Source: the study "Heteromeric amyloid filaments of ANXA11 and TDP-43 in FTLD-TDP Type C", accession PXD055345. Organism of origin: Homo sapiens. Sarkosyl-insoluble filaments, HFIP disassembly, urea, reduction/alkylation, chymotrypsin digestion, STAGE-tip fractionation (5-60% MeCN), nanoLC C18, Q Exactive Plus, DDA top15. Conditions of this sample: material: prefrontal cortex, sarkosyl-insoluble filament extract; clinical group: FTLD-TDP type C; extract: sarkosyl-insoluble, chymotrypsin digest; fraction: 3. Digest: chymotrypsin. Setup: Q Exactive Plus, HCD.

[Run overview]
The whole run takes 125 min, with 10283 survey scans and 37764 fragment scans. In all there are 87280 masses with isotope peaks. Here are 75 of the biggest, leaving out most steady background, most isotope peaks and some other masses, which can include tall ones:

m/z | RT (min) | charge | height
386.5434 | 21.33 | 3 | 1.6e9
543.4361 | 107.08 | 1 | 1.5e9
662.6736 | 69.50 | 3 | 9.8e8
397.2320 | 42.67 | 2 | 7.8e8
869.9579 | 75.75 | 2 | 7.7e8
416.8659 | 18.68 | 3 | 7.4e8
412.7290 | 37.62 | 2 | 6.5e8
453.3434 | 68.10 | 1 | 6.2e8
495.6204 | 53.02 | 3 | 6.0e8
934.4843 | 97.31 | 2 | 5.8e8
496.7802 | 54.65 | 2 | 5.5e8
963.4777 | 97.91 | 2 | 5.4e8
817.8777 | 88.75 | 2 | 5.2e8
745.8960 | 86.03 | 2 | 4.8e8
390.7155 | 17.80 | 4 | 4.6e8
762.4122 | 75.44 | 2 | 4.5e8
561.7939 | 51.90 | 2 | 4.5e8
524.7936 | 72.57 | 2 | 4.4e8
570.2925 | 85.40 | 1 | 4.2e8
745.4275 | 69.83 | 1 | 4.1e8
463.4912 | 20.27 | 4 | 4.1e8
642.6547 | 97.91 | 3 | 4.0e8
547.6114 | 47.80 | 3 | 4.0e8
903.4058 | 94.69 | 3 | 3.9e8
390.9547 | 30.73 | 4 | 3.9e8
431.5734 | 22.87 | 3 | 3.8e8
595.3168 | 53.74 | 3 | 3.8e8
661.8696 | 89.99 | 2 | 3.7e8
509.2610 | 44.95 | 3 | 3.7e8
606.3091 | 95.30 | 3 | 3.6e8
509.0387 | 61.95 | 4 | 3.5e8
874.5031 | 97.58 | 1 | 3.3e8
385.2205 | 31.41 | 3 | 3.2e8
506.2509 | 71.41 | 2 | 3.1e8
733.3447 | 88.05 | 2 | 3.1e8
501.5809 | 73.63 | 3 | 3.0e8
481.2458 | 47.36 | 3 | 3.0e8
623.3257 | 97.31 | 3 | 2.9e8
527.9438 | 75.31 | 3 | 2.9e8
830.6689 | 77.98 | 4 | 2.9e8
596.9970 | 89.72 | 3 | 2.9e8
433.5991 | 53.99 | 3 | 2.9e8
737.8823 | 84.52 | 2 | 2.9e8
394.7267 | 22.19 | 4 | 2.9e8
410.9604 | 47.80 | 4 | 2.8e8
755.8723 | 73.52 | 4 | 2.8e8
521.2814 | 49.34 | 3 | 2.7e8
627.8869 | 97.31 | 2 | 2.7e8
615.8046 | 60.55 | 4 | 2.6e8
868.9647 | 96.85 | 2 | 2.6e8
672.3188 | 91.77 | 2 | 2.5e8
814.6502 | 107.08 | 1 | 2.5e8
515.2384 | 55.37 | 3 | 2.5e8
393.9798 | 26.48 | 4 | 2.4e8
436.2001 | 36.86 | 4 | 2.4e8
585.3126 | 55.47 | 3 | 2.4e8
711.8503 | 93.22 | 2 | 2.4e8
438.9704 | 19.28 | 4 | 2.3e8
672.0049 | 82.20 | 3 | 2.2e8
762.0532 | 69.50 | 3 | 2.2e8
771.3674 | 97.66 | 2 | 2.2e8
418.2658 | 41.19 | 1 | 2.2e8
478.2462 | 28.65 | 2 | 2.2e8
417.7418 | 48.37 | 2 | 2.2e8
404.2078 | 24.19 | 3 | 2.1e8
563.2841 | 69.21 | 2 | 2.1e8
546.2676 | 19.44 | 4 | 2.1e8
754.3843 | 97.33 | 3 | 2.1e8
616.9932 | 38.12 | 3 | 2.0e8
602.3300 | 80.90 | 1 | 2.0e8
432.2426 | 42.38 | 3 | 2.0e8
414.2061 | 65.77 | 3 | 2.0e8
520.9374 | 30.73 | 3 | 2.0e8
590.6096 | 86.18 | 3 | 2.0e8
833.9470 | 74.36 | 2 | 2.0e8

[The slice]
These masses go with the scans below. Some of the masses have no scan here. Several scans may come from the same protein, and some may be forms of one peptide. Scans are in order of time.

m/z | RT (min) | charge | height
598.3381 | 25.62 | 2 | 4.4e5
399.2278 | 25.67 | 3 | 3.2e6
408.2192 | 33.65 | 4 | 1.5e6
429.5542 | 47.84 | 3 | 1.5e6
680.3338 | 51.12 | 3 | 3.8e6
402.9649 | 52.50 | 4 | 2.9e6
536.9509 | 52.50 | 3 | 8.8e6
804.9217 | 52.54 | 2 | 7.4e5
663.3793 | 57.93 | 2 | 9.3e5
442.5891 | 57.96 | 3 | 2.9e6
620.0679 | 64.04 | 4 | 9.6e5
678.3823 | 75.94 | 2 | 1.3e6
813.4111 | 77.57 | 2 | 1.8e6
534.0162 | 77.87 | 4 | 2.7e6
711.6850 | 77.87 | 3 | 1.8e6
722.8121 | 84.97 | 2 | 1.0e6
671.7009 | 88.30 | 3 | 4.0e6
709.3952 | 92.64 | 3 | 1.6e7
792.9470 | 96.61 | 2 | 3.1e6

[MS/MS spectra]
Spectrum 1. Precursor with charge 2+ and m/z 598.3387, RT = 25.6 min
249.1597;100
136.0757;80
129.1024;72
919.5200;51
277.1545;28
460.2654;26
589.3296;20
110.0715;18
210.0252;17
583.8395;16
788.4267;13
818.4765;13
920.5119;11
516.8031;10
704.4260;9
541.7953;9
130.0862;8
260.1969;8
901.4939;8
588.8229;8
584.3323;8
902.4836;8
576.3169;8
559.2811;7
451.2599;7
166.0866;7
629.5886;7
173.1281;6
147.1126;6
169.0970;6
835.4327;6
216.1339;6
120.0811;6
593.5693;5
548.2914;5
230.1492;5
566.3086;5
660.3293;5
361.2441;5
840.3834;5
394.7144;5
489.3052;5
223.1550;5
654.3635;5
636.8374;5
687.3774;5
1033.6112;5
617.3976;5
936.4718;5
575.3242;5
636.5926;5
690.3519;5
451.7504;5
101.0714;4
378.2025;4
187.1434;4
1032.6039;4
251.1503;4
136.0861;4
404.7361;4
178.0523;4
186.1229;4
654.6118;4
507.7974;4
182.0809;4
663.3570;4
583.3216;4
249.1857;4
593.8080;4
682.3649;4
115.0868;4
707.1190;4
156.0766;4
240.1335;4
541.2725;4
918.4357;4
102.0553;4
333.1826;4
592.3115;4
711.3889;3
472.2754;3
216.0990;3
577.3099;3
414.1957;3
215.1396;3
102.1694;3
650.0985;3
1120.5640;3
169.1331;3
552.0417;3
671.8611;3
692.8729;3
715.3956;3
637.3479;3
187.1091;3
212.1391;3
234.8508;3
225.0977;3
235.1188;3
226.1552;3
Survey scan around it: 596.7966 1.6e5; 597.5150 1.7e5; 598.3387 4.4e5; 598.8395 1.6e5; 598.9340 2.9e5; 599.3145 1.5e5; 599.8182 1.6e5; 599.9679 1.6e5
Ions assigned: 260.1969 (y2 +KL); 361.2441 (y3 +T); 489.3052 (y4 +Q); 617.3976 (y5 +K); 704.4260 (y6 +S); 818.4765 (y7 +N); 919.5200 (y8 +T); 460.2654 (y8++); 1032.6039 (y9 +L); 516.8031 (y9++); 277.1545 (b2 +YL); 378.2025 (b3 +T); 835.4327 (b7); 936.4718 (b8 +T); 472.2754 (y4-NH3); 902.4836 (y8-NH3); 451.2599 (y8-H2O++); 451.7504 (y8-NH3++); 507.7974 (y9-H2O++); 690.3519 (b6-NH3); 249.1597 (a2); 589.3296 (parent-H2O++); 187.1434 (internal-LT-CO); 212.1391 (internal-TK-H2O); 215.1396 (internal-LT); 216.0990 (internal-TN); 216.1339 (internal-SK); 230.1492 (internal-TK); 101.0714 (Imm-Q); 136.0757 (Imm-Y); 1033.6112 (y9 iso1)
Putative peptide: YLTNSKQTKL (prob. 99%)
From: AP-3 complex subunit beta-2 (AP3B2, Q13367) (or a close relative)

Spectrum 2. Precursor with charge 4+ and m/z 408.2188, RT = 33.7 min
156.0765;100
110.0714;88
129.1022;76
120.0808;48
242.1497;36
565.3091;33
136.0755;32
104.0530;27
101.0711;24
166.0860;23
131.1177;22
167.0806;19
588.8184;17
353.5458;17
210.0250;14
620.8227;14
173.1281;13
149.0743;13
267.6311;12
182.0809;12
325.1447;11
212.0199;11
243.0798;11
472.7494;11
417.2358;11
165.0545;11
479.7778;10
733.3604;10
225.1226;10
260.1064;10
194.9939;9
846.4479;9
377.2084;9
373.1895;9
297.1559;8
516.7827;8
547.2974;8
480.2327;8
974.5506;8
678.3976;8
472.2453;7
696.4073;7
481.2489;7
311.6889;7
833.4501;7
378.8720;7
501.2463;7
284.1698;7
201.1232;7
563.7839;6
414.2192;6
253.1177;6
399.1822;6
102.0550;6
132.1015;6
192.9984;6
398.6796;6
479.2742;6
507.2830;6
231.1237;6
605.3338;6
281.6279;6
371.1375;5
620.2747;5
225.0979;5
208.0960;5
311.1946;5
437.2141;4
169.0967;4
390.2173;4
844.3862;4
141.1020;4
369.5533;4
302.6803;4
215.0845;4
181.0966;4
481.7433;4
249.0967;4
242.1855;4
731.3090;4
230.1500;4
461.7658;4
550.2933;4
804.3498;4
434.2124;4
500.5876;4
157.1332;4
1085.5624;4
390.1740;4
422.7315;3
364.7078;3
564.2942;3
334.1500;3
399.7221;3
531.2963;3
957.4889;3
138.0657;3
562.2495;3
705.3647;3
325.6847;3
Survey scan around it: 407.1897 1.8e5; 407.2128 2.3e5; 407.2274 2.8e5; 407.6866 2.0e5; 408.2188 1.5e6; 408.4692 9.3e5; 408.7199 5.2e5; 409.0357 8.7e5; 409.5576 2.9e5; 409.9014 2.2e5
Ions assigned: 156.0765 (y1 +H); 284.1698 (y2 +K); 696.4073 (y6); 417.2358 (y7++ +H); 516.7827 (y9++ +AQ); 565.3091 (y10++ +P); 377.2084 (y10+++); 242.1497 (b2 +LQ); 373.1895 (b3 +M); 501.2463 (b4 +Q); 138.0657 (y1-H2O); 678.3976 (y6-H2O); 472.7494 (y8-NH3++); 620.8227 (y11-NH3++); 225.1226 (b2-NH3); 297.1559 (internal-QPA); 434.2124 (internal-PAQH); 437.2141 (internal-HGEI); 620.2747 (internal-PAQHGE); 101.0711 (Imm-Q); 102.0550 (Imm-E); 104.0530 (Imm-M); 110.0714 (Imm-H)
Putative peptide: LQMQPAQHGEIIKH (prob. 99%)
From: AP-3 complex subunit beta-2 (AP3B2, Q13367) (or a close relative)

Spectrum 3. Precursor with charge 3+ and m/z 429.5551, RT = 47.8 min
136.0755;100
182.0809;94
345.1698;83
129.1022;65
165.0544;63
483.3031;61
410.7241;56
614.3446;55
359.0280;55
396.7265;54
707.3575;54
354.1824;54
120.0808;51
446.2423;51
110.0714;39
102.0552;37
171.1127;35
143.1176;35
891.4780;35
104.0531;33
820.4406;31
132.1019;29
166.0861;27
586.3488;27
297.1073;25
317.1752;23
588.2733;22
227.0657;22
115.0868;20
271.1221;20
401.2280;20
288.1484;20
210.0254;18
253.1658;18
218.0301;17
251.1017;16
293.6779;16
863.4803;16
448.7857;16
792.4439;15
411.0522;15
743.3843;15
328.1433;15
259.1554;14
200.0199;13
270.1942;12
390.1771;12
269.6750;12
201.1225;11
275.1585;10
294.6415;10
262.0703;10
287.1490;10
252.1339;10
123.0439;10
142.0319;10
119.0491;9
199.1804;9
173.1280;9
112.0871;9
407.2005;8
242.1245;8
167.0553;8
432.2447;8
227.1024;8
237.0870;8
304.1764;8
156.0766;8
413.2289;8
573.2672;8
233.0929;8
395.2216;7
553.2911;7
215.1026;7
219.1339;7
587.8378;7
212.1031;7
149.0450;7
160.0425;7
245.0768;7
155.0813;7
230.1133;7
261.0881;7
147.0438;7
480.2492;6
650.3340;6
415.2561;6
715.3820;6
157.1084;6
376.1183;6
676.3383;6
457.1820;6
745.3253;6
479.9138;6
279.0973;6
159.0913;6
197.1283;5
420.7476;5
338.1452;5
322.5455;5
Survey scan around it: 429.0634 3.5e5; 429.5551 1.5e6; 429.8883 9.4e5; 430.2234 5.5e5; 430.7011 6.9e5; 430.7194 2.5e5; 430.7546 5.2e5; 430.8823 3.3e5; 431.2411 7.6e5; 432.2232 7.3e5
Ions assigned: 182.0809 (y1 +Y); 297.1073 (y2 +D); 650.3340 (b6); 707.3575 (b7 +G); 354.1824 (b7++); 820.4406 (b8 +L); 410.7241 (b8++); 891.4780 (b9 +A); 446.2423 (b9++); 553.2911 (b11++ +VD); 279.0973 (y2-H2O); 792.4439 (a8); 863.4803 (a9); 102.0552 (Imm-E); 110.0714 (Imm-H); 112.0871 (Imm-R-NH3); 136.0755 (Imm-Y)
Putative peptide: HRVAGEGLAVDY (prob. 99%)
From: AP-3 complex subunit beta-2 (AP3B2, Q13367)

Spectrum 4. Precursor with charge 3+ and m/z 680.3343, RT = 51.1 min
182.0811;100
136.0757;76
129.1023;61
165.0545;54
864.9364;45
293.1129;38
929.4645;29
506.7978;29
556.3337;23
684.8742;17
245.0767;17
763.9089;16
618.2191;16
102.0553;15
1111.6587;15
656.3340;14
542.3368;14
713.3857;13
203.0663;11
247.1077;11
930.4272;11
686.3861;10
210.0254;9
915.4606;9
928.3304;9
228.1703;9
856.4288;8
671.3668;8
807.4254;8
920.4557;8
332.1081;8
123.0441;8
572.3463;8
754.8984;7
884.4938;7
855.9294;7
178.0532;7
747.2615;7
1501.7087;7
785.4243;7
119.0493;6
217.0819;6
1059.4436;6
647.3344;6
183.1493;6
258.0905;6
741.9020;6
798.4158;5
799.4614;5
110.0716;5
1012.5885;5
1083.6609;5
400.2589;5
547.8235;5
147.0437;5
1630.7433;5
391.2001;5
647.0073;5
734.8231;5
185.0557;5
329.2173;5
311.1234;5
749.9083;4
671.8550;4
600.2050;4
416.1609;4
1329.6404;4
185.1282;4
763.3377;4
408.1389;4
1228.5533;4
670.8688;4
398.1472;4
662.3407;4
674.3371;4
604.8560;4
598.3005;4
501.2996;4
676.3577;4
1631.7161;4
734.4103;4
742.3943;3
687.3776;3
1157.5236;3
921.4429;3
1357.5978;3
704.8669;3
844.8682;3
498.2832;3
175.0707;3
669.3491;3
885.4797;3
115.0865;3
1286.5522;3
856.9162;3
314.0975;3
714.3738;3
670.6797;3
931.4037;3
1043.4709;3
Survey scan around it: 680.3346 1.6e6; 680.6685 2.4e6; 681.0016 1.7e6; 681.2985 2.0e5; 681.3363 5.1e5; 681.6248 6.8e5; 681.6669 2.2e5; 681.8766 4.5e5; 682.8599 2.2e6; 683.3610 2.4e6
Ions assigned: 182.0811 (y1 +Y); 311.1234 (y2 +E); 928.3304 (y8); 228.1703 (b2 +KV); 329.2173 (b3 +T); 400.2589 (b4 +A); 501.2996 (b5 +T); 572.3463 (b6 +A); 686.3861 (b7 +N); 799.4614 (b8 +L); 1012.5885 (b10 +GR); 506.7978 (b10++); 1111.6587 (b11 +V); 556.3337 (b11++); 604.8560 (b12++ +P); 684.8742 (b13++ +C[+57.0215]); 713.3857 (b14++ +G); 763.9089 (b15++ +T); 807.4254 (b16++ +S); 864.9364 (b17++ +D); 929.4645 (b18++ +E); 293.1129 (y2-H2O); 408.1389 (y3-H2O); 669.3491 (b7-NH3); 498.2832 (b10-NH3++); 547.8235 (b11-NH3++); 676.3577 (b13-NH3++); 704.8669 (b14-NH3++); 754.8984 (b15-H2O++); 798.4158 (b16-H2O++); 855.9294 (b17-H2O++); 856.4288 (b17-NH3++); 920.4557 (b18-H2O++); 1083.6609 (a11); 674.3371 (parent-H2O+++); 175.0707 (internal-SD-CO); 185.0557 (internal-SD-H2O); 203.0663 (internal-SD); 217.0819 (internal-DE-CO); 245.0767 (internal-DE); 258.0905 (internal-PC[+57.0215]); 314.0975 (internal-SDE-H2O); 332.1081 (internal-SDE); 416.1609 (internal-PC[+57.0215]GT); 618.2191 (internal-PC[+57.0215]GTSD); 102.0553 (Imm-E); 136.0757 (Imm-Y)
Putative peptide: KVTATANLGRVPC[+57.0215]GTSDEY (prob. 99%)
From: AP-3 complex subunit beta-2 (AP3B2, Q13367)

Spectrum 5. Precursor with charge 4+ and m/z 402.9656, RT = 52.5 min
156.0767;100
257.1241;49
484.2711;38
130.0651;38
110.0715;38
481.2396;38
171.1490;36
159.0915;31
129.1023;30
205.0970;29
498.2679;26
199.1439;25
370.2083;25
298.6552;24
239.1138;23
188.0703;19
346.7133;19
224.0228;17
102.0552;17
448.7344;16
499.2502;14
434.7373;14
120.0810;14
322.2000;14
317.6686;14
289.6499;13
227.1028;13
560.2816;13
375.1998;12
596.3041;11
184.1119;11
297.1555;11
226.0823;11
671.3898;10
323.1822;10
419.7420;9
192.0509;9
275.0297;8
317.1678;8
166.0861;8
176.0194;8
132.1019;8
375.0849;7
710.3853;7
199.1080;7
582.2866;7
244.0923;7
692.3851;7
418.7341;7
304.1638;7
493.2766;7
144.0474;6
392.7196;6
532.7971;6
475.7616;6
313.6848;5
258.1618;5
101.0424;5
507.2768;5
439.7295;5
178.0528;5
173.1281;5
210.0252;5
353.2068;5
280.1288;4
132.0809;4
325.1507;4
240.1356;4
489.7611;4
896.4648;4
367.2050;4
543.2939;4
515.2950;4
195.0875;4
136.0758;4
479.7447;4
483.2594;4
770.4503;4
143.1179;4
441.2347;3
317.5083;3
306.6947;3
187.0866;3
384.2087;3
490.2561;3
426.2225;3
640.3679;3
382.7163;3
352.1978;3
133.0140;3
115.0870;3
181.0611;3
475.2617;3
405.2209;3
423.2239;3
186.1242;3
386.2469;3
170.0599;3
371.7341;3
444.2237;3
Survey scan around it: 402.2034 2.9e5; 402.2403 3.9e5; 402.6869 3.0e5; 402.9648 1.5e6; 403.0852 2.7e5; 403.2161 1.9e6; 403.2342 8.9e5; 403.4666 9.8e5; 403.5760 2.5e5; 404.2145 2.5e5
Ions assigned: 156.0767 (y1 +H); 257.1241 (y2 +T); 370.2083 (y3 +I); 499.2502 (y4 +E); 596.3041 (y5 +P); 298.6552 (y5++); 244.0923 (b2 +EN); 507.2768 (b8++); 239.1138 (y2-H2O); 352.1978 (y3-H2O); 481.2396 (y4-H2O); 289.6499 (y5-H2O++); 226.0823 (b2-H2O); 325.1507 (b3-H2O); 582.2866 (b5-H2O); 710.3853 (b6-H2O); 896.4648 (b7-H2O); 448.7344 (b7-H2O++); 498.2679 (b8-H2O++); 102.0552 (a1); 199.1080 (internal-PE-CO); 227.1028 (internal-PE); 441.2347 (internal-PEIT); 444.2237 (internal-EKW); 543.2939 (internal-EKWV); 110.0715 (Imm-H); 159.0915 (Imm-W)
Putative peptide: ENVKEKWVPEITH (prob. 99%)
From: Cell division control protein 42 homolog (CDC42, P60953)

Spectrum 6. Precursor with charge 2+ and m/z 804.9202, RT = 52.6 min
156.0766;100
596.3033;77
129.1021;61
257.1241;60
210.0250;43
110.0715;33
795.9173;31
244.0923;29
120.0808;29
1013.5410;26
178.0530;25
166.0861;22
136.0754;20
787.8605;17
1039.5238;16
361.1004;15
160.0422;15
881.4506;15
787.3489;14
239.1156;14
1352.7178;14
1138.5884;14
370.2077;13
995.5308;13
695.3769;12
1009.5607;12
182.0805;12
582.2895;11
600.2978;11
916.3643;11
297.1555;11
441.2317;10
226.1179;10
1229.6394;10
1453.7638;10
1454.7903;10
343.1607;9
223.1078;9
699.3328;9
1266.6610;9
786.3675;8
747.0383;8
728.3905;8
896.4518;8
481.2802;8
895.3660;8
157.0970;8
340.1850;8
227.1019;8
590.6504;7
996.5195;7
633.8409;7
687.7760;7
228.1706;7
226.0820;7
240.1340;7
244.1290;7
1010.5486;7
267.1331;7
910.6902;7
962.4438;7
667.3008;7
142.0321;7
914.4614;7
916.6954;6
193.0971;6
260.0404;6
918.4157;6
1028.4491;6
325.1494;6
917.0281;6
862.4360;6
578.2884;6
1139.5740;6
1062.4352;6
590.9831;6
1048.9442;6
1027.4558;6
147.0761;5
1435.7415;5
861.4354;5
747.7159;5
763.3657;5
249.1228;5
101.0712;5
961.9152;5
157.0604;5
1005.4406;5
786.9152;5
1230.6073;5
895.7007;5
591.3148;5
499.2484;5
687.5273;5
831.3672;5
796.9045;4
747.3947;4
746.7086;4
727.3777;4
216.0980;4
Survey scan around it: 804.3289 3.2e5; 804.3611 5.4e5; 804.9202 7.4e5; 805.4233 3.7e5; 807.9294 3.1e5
The same neutral mass as scan 5, in a different charge state and at about the same time. Recurring here: that scan's b2, y1, y2, y3, y4 and y5.
Ions assigned: 156.0766 (y1 +H); 257.1241 (y2 +T); 370.2077 (y3 +I); 499.2484 (y4 +E); 596.3033 (y5 +P); 695.3769 (y6 +V); 881.4506 (y7 +W); 441.2317 (y7++); 1138.5884 (y9 +EK); 633.8409 (y10++ +K); 244.0923 (b2 +EN); 343.1607 (b3 +V); 600.2978 (b5 +KE); 728.3905 (b6 +K); 1013.5410 (b8 +WV); 1352.7178 (b11 +PEI); 1453.7638 (b12 +T); 239.1156 (y2-H2O); 578.2884 (y5-H2O); 226.0820 (b2-H2O); 325.1494 (b3-H2O); 582.2895 (b5-H2O); 995.5308 (b8-H2O); 996.5195 (b8-NH3); 216.0980 (a2); 795.9173 (parent-H2O++); 227.1019 (internal-PE); 228.1706 (internal-VK); 340.1850 (internal-PEI); 110.0715 (Imm-H)
Putative peptide: ENVKEKWVPEITH (prob. 99%)
From: Cell division control protein 42 homolog (CDC42, P60953)

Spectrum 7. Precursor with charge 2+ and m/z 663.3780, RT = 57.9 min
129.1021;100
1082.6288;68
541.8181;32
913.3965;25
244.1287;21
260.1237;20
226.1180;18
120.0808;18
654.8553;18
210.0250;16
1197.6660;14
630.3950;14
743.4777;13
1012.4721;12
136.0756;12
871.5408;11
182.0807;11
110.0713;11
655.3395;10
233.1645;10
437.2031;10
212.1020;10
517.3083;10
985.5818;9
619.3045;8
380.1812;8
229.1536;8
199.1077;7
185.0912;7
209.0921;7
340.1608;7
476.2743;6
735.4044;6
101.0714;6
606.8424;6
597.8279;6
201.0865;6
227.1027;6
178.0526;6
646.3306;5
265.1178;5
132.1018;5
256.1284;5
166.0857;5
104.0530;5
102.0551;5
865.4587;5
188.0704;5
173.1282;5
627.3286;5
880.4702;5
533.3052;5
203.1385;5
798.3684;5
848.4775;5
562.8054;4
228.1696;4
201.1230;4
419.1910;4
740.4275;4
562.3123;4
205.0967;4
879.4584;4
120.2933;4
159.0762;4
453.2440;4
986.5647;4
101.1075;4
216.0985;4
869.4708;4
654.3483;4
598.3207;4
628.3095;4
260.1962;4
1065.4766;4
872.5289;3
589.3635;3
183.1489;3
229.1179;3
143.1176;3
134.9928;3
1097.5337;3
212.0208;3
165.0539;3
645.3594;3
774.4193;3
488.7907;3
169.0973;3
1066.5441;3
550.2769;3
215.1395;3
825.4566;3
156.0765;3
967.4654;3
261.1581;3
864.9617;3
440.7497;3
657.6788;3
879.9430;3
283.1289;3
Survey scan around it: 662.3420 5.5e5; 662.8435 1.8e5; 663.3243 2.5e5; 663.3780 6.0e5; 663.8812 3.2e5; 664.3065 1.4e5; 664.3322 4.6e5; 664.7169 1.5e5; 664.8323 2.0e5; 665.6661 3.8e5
Ions assigned: 132.1018 (y1 +L); 203.1385 (y2 +A); 517.3083 (y5 +RAS); 630.3950 (y6 +I); 743.4777 (y7 +L); 871.5408 (y8 +Q); 985.5818 (y9 +N); 1082.6288 (y10 +P); 541.8181 (y10++); 1197.6660 (y11 +D); 244.1287 (b2 +KD); 562.3123 (b10++); 597.8279 (b11++ +A); 533.3052 (y10-NH3++); 226.1180 (b2-H2O); 227.1027 (b2-NH3); 101.1075 (a1); 340.1608 (internal-PNQ); 453.2440 (internal-PNQL); 101.0714 (Imm-Q)
Putative peptide: KDPNQLIRASAL (prob. 99%)
From: AP-3 complex subunit beta-2 (AP3B2, Q13367) (or a close relative)

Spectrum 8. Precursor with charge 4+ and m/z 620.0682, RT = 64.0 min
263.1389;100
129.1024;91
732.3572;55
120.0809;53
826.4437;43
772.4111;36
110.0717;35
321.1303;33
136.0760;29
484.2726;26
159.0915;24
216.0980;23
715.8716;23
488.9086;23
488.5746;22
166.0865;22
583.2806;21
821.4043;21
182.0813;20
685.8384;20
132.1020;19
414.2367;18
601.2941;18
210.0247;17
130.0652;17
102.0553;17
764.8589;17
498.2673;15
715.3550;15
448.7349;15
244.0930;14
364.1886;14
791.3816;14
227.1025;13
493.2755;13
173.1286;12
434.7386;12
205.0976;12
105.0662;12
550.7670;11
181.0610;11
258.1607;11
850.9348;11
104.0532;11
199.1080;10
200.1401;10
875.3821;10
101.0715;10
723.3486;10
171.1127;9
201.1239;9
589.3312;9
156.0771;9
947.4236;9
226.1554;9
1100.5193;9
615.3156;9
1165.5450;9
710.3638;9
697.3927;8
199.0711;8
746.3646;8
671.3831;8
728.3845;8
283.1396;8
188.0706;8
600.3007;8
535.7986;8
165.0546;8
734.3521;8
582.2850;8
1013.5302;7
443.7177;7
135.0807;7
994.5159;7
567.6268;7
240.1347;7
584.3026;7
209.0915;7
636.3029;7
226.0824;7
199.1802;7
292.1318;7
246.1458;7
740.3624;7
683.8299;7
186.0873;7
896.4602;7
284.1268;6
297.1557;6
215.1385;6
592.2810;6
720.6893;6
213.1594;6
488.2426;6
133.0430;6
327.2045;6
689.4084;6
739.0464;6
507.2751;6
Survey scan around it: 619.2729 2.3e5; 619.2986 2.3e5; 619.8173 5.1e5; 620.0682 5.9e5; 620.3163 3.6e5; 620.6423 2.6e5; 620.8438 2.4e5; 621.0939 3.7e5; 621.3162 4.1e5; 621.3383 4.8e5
Ions assigned: 166.0865 (y1 +F); 263.1389 (y2 +P); 364.1886 (y3 +T); 589.3312 (y5 +PK); 443.7177 (y7++ +HC[+57.0215]); 683.8299 (y11++); 732.3572 (y12++ +P); 488.5746 (y12+++); 244.0930 (b2 +EN); 600.3007 (b5 +VKE); 728.3845 (b6 +K); 1013.5302 (b8 +WV); 507.2751 (b8++); 723.3486 (y12-H2O++); 226.0824 (b2-H2O); 582.2850 (b5-H2O); 583.2806 (b5-NH3); 896.4602 (b7-H2O); 448.7349 (b7-H2O++); 498.2673 (b8-H2O++); 102.0553 (a1); 216.0980 (a2); 615.3156 (parent-H2O++++); 327.2045 (internal-PKT); 715.3550 (internal-PEITHH); 110.0717 (Imm-H); 120.0809 (Imm-F); 133.0430 (Imm-C(cam)); 159.0915 (Imm-W); 488.9086 (y12+++ iso1)
Putative peptide: ENVKEKWVPEITHHC[+57.0215]PKTPF as its M+1 isotope (prob. 99%)
From: Cell division control protein 42 homolog (CDC42, P60953)

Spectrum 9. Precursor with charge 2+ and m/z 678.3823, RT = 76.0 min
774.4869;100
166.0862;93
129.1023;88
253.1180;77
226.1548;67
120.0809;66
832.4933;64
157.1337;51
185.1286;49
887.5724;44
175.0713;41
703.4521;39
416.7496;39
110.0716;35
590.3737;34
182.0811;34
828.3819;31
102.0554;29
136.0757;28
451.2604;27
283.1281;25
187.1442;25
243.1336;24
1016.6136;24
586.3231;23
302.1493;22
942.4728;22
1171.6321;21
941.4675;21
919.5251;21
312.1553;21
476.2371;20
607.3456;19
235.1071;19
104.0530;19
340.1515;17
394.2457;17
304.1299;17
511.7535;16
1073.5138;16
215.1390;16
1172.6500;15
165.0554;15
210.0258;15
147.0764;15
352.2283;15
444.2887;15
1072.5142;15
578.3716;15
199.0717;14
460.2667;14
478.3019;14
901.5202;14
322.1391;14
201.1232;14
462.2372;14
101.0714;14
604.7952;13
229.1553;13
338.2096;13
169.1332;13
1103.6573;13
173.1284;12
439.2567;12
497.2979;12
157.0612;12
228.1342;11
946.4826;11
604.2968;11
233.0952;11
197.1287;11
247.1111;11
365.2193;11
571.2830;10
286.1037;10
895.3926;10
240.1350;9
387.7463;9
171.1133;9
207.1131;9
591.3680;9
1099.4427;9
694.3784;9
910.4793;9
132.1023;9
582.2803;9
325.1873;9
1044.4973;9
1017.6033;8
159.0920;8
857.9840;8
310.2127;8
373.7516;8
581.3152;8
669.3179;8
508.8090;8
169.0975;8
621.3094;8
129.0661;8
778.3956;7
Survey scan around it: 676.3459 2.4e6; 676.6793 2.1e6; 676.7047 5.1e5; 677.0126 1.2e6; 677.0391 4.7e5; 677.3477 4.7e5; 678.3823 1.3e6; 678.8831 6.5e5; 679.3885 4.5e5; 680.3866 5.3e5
Ions assigned: 166.0862 (y1 +F); 253.1180 (y2 +S); 340.1515 (y3 +S); 582.2803 (y5 +LE); 778.3956 (y7 +PV); 946.4826 (y9 +PA); 1171.6321 (y11 +PK); 586.3231 (y11++); 185.1286 (b2 +LA); 578.3716 (b6); 338.2096 (b7++ +P); 774.4869 (b8 +V); 387.7463 (b8++); 887.5724 (b9 +L); 444.2887 (b9++); 1016.6136 (b10 +E); 508.8090 (b10++); 1103.6573 (b11 +S); 235.1071 (y2-H2O); 322.1391 (y3-H2O); 1172.6500 (b12-H2O); 157.1337 (a2); 310.2127 (internal-PVL); 365.2193 (internal-PAPV); 394.2457 (internal-APKP); 439.2567 (internal-PVLE); 478.3019 (internal-PAPVL); 607.3456 (internal-PAPVLE); 102.0554 (Imm-E); 120.0809 (Imm-F)
Putative peptide: LAPKPAPVLESSF (prob. 99%)
From: AP-3 complex subunit beta-2 (AP3B2, Q13367)

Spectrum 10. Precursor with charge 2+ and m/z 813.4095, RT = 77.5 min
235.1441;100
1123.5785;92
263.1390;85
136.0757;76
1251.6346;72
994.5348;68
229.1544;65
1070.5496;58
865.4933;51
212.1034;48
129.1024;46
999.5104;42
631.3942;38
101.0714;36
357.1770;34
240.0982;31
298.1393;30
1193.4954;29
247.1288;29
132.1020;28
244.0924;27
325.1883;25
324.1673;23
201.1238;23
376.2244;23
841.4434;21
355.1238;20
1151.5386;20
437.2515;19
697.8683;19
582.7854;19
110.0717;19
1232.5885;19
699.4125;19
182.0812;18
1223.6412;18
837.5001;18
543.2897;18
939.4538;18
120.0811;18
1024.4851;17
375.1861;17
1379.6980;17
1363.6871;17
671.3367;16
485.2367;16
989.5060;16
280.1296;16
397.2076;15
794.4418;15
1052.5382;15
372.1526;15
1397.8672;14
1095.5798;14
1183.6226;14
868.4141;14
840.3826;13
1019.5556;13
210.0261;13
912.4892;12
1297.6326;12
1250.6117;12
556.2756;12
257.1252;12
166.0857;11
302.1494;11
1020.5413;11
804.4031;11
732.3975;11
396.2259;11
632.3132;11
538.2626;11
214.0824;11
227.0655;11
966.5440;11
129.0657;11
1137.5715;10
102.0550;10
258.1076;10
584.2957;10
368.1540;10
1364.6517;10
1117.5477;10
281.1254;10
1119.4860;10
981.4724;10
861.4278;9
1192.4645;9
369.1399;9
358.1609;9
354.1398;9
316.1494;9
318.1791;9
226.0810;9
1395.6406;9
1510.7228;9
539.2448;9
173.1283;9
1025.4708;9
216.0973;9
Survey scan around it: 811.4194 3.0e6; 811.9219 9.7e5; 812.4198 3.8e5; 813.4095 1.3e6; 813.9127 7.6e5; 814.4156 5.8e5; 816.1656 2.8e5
Ions assigned: 132.1020 (y1 +L); 247.1288 (y2 +D); 375.1861 (y3 +Q); 1151.5386 (y9); 1250.6117 (y10 +V); 1363.6871 (y11 +L); 263.1390 (b2 +VY); 376.2244 (b3 +L); 631.3942 (b5 +VR); 865.4933 (b7 +YA); 994.5348 (b8 +E); 1123.5785 (b9 +E); 1251.6346 (b10 +Q); 1379.6980 (b11 +Q); 357.1770 (y3-H2O); 358.1609 (y3-NH3); 485.2367 (y4-H2O); 1232.5885 (y10-H2O); 235.1441 (a2); 837.5001 (a7); 966.5440 (a8); 1095.5798 (a9); 1223.6412 (a10); 804.4031 (parent-H2O++); 372.1526 (internal-QQD); 101.0714 (Imm-Q); 102.0550 (Imm-E); 136.0757 (Imm-Y)
Putative peptide: VYLVRYAEEQQDL (prob. 99%)
From: AP-3 complex subunit beta-2 (AP3B2, Q13367) (or a close relative)

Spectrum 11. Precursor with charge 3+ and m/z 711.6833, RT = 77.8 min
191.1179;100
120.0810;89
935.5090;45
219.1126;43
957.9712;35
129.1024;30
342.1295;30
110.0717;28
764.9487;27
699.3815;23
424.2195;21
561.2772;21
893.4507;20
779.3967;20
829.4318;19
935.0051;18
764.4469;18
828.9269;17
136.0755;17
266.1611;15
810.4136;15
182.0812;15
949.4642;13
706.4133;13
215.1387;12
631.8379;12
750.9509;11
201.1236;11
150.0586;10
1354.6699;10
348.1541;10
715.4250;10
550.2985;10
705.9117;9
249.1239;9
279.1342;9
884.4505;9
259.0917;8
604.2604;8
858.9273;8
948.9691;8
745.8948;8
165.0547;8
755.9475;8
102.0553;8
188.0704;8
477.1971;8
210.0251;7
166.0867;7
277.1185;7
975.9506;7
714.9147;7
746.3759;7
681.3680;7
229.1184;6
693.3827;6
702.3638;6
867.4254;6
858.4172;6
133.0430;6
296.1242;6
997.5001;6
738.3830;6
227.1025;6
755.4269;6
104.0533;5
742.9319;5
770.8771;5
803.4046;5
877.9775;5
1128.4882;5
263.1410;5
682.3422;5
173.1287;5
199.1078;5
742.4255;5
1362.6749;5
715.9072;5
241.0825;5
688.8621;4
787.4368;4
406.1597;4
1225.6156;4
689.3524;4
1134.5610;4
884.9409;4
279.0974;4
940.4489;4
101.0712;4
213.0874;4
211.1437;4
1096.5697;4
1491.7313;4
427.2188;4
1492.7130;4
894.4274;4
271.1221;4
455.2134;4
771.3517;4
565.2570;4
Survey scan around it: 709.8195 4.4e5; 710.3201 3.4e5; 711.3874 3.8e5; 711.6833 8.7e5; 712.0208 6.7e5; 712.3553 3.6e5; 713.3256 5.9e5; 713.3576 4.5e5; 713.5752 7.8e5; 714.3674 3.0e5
Ions assigned: 182.0812 (y1 +Y); 296.1242 (y2 +N); 424.2195 (y3 +K); 561.2772 (y4 +H); 699.3815 (y11++); 779.3967 (y12++ +C[+57.0215]); 828.9269 (y13++ +V); 893.4507 (y14++ +E); 957.9712 (y15++ +E); 219.1126 (b2 +AF); 348.1541 (b3 +E); 477.1971 (b4 +E); 279.0974 (y2-NH3); 770.8771 (y12-NH3++); 884.9409 (y14-NH3++); 948.9691 (y15-H2O++); 949.4642 (y15-NH3++); 191.1179 (a2); 199.1078 (internal-PE-CO); 201.1236 (internal-EV-CO); 227.1025 (internal-PE); 229.1184 (internal-EV); 241.0825 (internal-EE-H2O); 249.1239 (internal-FE-CO); 259.0917 (internal-EE); 266.1611 (internal-HK); 277.1185 (internal-FE); 406.1597 (internal-FEE); 102.0553 (Imm-E); 110.0717 (Imm-H); 120.0810 (Imm-F); 133.0430 (Imm-C(cam)); 136.0755 (Imm-Y); 829.4318 (y13++ iso1)
Putative peptide: AFEEVC[+57.0215]PERIDLIHKNY (prob. 99%)
From: AP-3 complex subunit beta-2 (AP3B2, Q13367)

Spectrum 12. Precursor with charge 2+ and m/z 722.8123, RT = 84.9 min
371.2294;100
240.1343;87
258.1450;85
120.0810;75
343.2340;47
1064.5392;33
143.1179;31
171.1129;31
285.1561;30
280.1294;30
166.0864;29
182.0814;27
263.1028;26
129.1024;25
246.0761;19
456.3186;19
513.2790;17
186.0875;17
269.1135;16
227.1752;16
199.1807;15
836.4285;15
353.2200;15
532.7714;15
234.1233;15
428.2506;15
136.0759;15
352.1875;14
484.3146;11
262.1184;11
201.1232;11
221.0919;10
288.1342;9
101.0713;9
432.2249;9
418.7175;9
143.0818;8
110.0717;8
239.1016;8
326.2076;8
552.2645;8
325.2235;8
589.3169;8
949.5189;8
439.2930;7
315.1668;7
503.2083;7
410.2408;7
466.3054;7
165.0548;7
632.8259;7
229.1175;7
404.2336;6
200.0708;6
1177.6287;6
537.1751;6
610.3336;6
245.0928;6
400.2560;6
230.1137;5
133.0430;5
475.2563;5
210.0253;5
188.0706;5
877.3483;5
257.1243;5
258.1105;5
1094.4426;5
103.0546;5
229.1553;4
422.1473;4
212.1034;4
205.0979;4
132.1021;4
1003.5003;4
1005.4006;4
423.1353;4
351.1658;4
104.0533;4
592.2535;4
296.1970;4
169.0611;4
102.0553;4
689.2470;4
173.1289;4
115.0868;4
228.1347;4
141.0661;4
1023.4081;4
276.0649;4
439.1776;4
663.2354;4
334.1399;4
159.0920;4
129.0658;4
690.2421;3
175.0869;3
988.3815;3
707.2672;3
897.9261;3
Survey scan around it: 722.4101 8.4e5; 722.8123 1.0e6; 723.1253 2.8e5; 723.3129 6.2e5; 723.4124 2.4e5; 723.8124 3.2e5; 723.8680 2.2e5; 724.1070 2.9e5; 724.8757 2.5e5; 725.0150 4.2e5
Ions assigned: 166.0864 (y1 +F); 280.1294 (y2 +N); 351.1658 (y3 +A); 171.1129 (b2 +GI); 285.1561 (b3 +N); 432.2249 (b4 +F); 592.2535 (b5 +C[+57.0215]); 262.1184 (y2-H2O); 263.1028 (y2-NH3); 334.1399 (y3-NH3); 877.3483 (b8-H2O); 143.1179 (a2); 257.1243 (internal-AAN); 422.1473 (internal-NFC[+57.0215]); 423.1353 (internal-FC[+57.0215]D); 537.1751 (internal-NFC[+57.0215]D); 101.0713 (Imm-Q); 120.0810 (Imm-F); 133.0430 (Imm-C(cam))
Putative peptide: GINFC[+57.0215]DSTQAANF (prob. 99%)
From: AP-3 complex subunit beta-2 (AP3B2, Q13367)

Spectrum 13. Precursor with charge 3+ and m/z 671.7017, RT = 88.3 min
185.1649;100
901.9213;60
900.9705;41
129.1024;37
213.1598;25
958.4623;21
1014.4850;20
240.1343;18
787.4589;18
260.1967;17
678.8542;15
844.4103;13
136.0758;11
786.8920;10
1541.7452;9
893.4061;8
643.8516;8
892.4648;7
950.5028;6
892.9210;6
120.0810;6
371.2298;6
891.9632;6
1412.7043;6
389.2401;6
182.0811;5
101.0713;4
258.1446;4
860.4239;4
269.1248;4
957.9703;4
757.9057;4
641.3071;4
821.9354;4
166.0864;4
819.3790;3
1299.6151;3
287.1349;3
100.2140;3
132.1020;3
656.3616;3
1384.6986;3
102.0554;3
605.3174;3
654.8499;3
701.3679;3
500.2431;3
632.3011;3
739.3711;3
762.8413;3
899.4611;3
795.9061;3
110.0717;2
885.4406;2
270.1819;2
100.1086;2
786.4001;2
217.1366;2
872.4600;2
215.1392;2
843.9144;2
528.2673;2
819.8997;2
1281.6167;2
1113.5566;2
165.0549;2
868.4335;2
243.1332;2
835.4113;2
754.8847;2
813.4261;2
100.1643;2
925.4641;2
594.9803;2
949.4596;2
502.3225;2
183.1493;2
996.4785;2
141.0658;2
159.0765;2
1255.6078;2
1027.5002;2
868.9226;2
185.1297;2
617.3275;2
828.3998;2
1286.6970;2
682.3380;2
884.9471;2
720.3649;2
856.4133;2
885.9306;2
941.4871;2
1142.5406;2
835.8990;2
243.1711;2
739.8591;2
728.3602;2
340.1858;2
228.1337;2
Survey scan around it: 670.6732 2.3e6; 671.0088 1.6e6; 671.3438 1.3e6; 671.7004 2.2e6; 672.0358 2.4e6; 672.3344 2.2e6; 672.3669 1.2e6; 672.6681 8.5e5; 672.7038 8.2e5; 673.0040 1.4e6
Ions assigned: 132.1020 (y1 +L); 260.1967 (y2 +K); 389.2401 (y3 +E); 502.3225 (y4 +I); 787.4589 (y7 +PST); 1286.6970 (y11); 643.8516 (y11++); 701.3679 (y12++ +D); 757.9057 (y13++ +I); 821.9354 (y14++ +Q); 872.4600 (y15++ +T); 900.9705 (y16++ +G); 950.5028 (y17++ +V); 213.1598 (b2 +LV); 270.1819 (b3 +G); 371.2298 (b4 +T); 243.1711 (y2-NH3); 1384.6986 (y12-NH3); 813.4261 (y14-NH3++); 891.9632 (y16-H2O++); 892.4648 (y16-NH3++); 185.1649 (a2); 141.0658 (internal-GT-H2O); 159.0765 (internal-GT); 215.1392 (internal-TI); 240.1343 (internal-EK-H2O); 243.1332 (internal-IE); 258.1446 (internal-EK); 269.1248 (internal-GTQ-H2O); 287.1349 (internal-GTQ); 500.2431 (internal-DLRD); 528.2673 (internal-PSTIE); 656.3616 (internal-PSTIEK); 101.0713 (Imm-Q); 102.0554 (Imm-E)
Putative peptide: LVGTQIDLRDDPSTIEKL (prob. 99%)
From: Cell division control protein 42 homolog (CDC42, P60953)

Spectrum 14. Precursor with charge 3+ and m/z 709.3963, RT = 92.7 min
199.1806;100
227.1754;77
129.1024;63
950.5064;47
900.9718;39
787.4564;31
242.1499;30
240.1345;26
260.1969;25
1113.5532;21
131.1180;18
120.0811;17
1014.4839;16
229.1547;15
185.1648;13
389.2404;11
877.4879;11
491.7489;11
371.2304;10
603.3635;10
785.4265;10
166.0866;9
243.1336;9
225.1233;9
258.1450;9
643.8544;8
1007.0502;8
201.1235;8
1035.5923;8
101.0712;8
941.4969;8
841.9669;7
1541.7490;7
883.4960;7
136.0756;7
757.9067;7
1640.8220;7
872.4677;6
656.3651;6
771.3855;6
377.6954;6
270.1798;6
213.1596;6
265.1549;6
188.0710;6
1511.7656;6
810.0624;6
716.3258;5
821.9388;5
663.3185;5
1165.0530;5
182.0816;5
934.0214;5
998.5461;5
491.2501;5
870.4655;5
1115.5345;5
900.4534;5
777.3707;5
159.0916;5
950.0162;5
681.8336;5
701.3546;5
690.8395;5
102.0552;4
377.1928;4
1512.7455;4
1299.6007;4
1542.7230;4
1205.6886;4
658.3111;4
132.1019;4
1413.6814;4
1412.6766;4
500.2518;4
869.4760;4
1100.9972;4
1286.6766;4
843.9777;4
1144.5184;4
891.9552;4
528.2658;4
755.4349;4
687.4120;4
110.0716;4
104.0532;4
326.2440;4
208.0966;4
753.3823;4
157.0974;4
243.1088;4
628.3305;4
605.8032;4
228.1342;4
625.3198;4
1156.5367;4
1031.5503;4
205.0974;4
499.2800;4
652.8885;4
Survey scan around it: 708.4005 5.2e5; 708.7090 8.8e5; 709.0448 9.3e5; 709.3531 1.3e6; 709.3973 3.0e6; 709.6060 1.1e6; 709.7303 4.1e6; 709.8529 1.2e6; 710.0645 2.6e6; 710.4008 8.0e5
Against scan 13, this peptide measures about 113.08 Da heavier. The peaks in common include scan 13's y3, y7, y11++, y13++, y14++, y15++, y16++ and y17++. Shifted by that mass: scan 13's b2 to 326.2440 (b3 here).
Ions assigned: 132.1019 (y1 +L); 260.1969 (y2 +K); 389.2404 (y3 +E); 603.3635 (y5 +TI); 787.4564 (y7 +PS); 643.8544 (y11++); 757.9067 (y13++ +ID); 821.9388 (y14++ +Q); 872.4677 (y15++ +T); 900.9718 (y16++ +G); 950.5064 (y17++ +V); 1007.0502 (y18++ +L); 227.1754 (b2 +LL); 326.2440 (b3 +V); 869.4760 (b16++); 371.2304 (y3-H2O); 500.2518 (y9-H2O++); 891.9552 (y16-H2O++); 941.4969 (y17-H2O++); 998.5461 (y18-NH3++); 199.1806 (a2); 129.1024 (internal-VG-CO); 157.0974 (internal-VG); 185.1648 (internal-LV-CO); 213.1596 (internal-LV); 225.1233 (internal-IE-H2O); 240.1345 (internal-EK-H2O); 242.1499 (internal-QI); 243.1336 (internal-IE); 258.1450 (internal-EK); 270.1798 (internal-LVG); 528.2658 (internal-PSTIE); 656.3651 (internal-PSTIEK); 101.0712 (Imm-Q); 102.0552 (Imm-E)
Putative peptide: LLVGTQIDLRDDPSTIEKL (prob. 99%)
From: Cell division control protein 42 homolog (CDC42, P60953)

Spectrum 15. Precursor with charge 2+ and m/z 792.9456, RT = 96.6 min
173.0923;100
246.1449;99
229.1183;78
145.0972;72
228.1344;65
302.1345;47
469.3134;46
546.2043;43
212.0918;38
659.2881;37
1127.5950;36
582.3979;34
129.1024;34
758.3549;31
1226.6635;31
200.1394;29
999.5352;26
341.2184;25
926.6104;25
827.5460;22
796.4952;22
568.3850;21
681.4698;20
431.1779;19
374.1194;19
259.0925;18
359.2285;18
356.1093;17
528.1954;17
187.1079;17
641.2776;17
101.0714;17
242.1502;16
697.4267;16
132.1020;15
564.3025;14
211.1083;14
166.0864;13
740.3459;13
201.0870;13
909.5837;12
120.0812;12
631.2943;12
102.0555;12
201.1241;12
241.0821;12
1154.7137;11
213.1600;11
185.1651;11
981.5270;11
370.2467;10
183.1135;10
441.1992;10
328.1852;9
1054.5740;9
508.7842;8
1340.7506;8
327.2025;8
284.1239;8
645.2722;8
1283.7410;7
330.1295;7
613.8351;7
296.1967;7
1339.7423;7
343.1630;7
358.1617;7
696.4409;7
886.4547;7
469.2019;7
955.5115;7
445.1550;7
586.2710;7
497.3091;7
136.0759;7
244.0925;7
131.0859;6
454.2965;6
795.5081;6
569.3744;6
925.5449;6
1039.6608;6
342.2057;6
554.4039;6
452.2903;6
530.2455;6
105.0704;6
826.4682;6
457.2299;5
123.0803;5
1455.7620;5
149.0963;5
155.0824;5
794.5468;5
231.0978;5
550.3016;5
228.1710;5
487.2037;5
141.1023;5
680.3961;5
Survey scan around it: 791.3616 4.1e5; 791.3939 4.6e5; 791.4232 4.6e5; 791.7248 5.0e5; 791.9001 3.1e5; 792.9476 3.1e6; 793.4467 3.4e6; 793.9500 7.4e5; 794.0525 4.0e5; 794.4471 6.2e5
Ions assigned: 132.1020 (y1 +L); 246.1449 (y2 +N); 359.2285 (y3 +I); 926.6104 (y8); 1154.7137 (y10 +DI); 173.0923 (b2 +TA); 302.1345 (b3 +E); 431.1779 (b4 +E); 546.2043 (b5 +D); 659.2881 (b6 +I); 758.3549 (b7 +V); 886.4547 (b8 +K); 999.5352 (b9 +L); 1127.5950 (b10 +Q); 564.3025 (b10++); 1226.6635 (b11 +V); 613.8351 (b11++); 1339.7423 (b12 +I); 228.1344 (y2-H2O); 229.1183 (y2-NH3); 341.2184 (y3-H2O); 342.2057 (y3-NH3); 909.5837 (y8-NH3); 155.0824 (b2-H2O); 284.1239 (b3-H2O); 528.1954 (b5-H2O); 641.2776 (b6-H2O); 740.3459 (b7-H2O); 981.5270 (b9-H2O); 145.0972 (a2); 631.2943 (a6); 185.1651 (internal-IV-CO); 201.0870 (internal-AE); 213.1600 (internal-IV); 228.1710 (internal-VK); 231.0978 (internal-EE-CO); 241.0821 (internal-EE-H2O); 242.1502 (internal-LQ); 259.0925 (internal-EE); 327.2025 (internal-VIN); 328.1852 (internal-DIV); 330.1295 (internal-AEE); 356.1093 (internal-EED-H2O); 358.1617 (internal-EDI); 370.2467 (internal-KLQ); 374.1194 (internal-EED); 445.1550 (internal-AEED); 457.2299 (internal-EDIV); 469.3134 (internal-VKLQ); 487.2037 (internal-EEDI); 101.0714 (Imm-Q); 102.0555 (Imm-E); 1340.7506 (b12 iso1)
Putative peptide: TAEEDIVKLQVINL (prob. 99%)
From: AP-3 complex subunit beta-2 (AP3B2, Q13367)

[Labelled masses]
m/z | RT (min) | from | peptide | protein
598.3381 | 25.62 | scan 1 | YLTNSKQTKL | AP3B2 (or a close relative)
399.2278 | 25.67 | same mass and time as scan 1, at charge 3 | YLTNSKQTKL | AP3B2 (or a close relative)
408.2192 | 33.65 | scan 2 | LQMQPAQHGEIIKH | AP3B2 (or a close relative)
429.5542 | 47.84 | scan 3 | HRVAGEGLAVDY | AP3B2
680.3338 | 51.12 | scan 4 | KVTATANLGRVPC[+57.0215]GTSDEY | AP3B2
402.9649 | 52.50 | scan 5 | ENVKEKWVPEITH | CDC42
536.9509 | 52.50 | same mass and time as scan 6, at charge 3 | ENVKEKWVPEITH | CDC42
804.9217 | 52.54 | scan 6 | ENVKEKWVPEITH | CDC42
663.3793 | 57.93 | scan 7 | KDPNQLIRASAL | AP3B2 (or a close relative)
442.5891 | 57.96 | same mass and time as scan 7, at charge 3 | KDPNQLIRASAL | AP3B2 (or a close relative)
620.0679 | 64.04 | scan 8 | ENVKEKWVPEITHHC[+57.0215]PKTPF as its M+1 isotope | CDC42
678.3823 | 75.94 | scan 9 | LAPKPAPVLESSF | AP3B2
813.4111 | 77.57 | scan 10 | VYLVRYAEEQQDL | AP3B2 (or a close relative)
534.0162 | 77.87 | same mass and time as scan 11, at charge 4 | AFEEVC[+57.0215]PERIDLIHKNY | AP3B2
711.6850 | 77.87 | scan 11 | AFEEVC[+57.0215]PERIDLIHKNY | AP3B2
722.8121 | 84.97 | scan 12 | GINFC[+57.0215]DSTQAANF | AP3B2
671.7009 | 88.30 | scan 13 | LVGTQIDLRDDPSTIEKL | CDC42
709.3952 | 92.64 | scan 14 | LLVGTQIDLRDDPSTIEKL | CDC42
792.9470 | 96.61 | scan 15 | TAEEDIVKLQVINL | AP3B2

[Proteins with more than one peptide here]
- Scans 1, 2, 3, 4, 7, 9, 10, 11, 12 and 15: 10 peptides of AP-3 complex subunit beta-2 (AP3B2, Q13367). These scans cover residues 95-107, 120-131, 205-221, 474-487, 531-544, 549-558, 604-616, 864-875, 939-951 and 1014-1032 of its 1082 residues. 4 of the peptides could also come from a close relative.
- Scans 5, 6, 8, 13 and 14: 4 peptides of Cell division control protein 42 homolog (CDC42, P60953). These scans cover residues 91-129 of its 191 residues.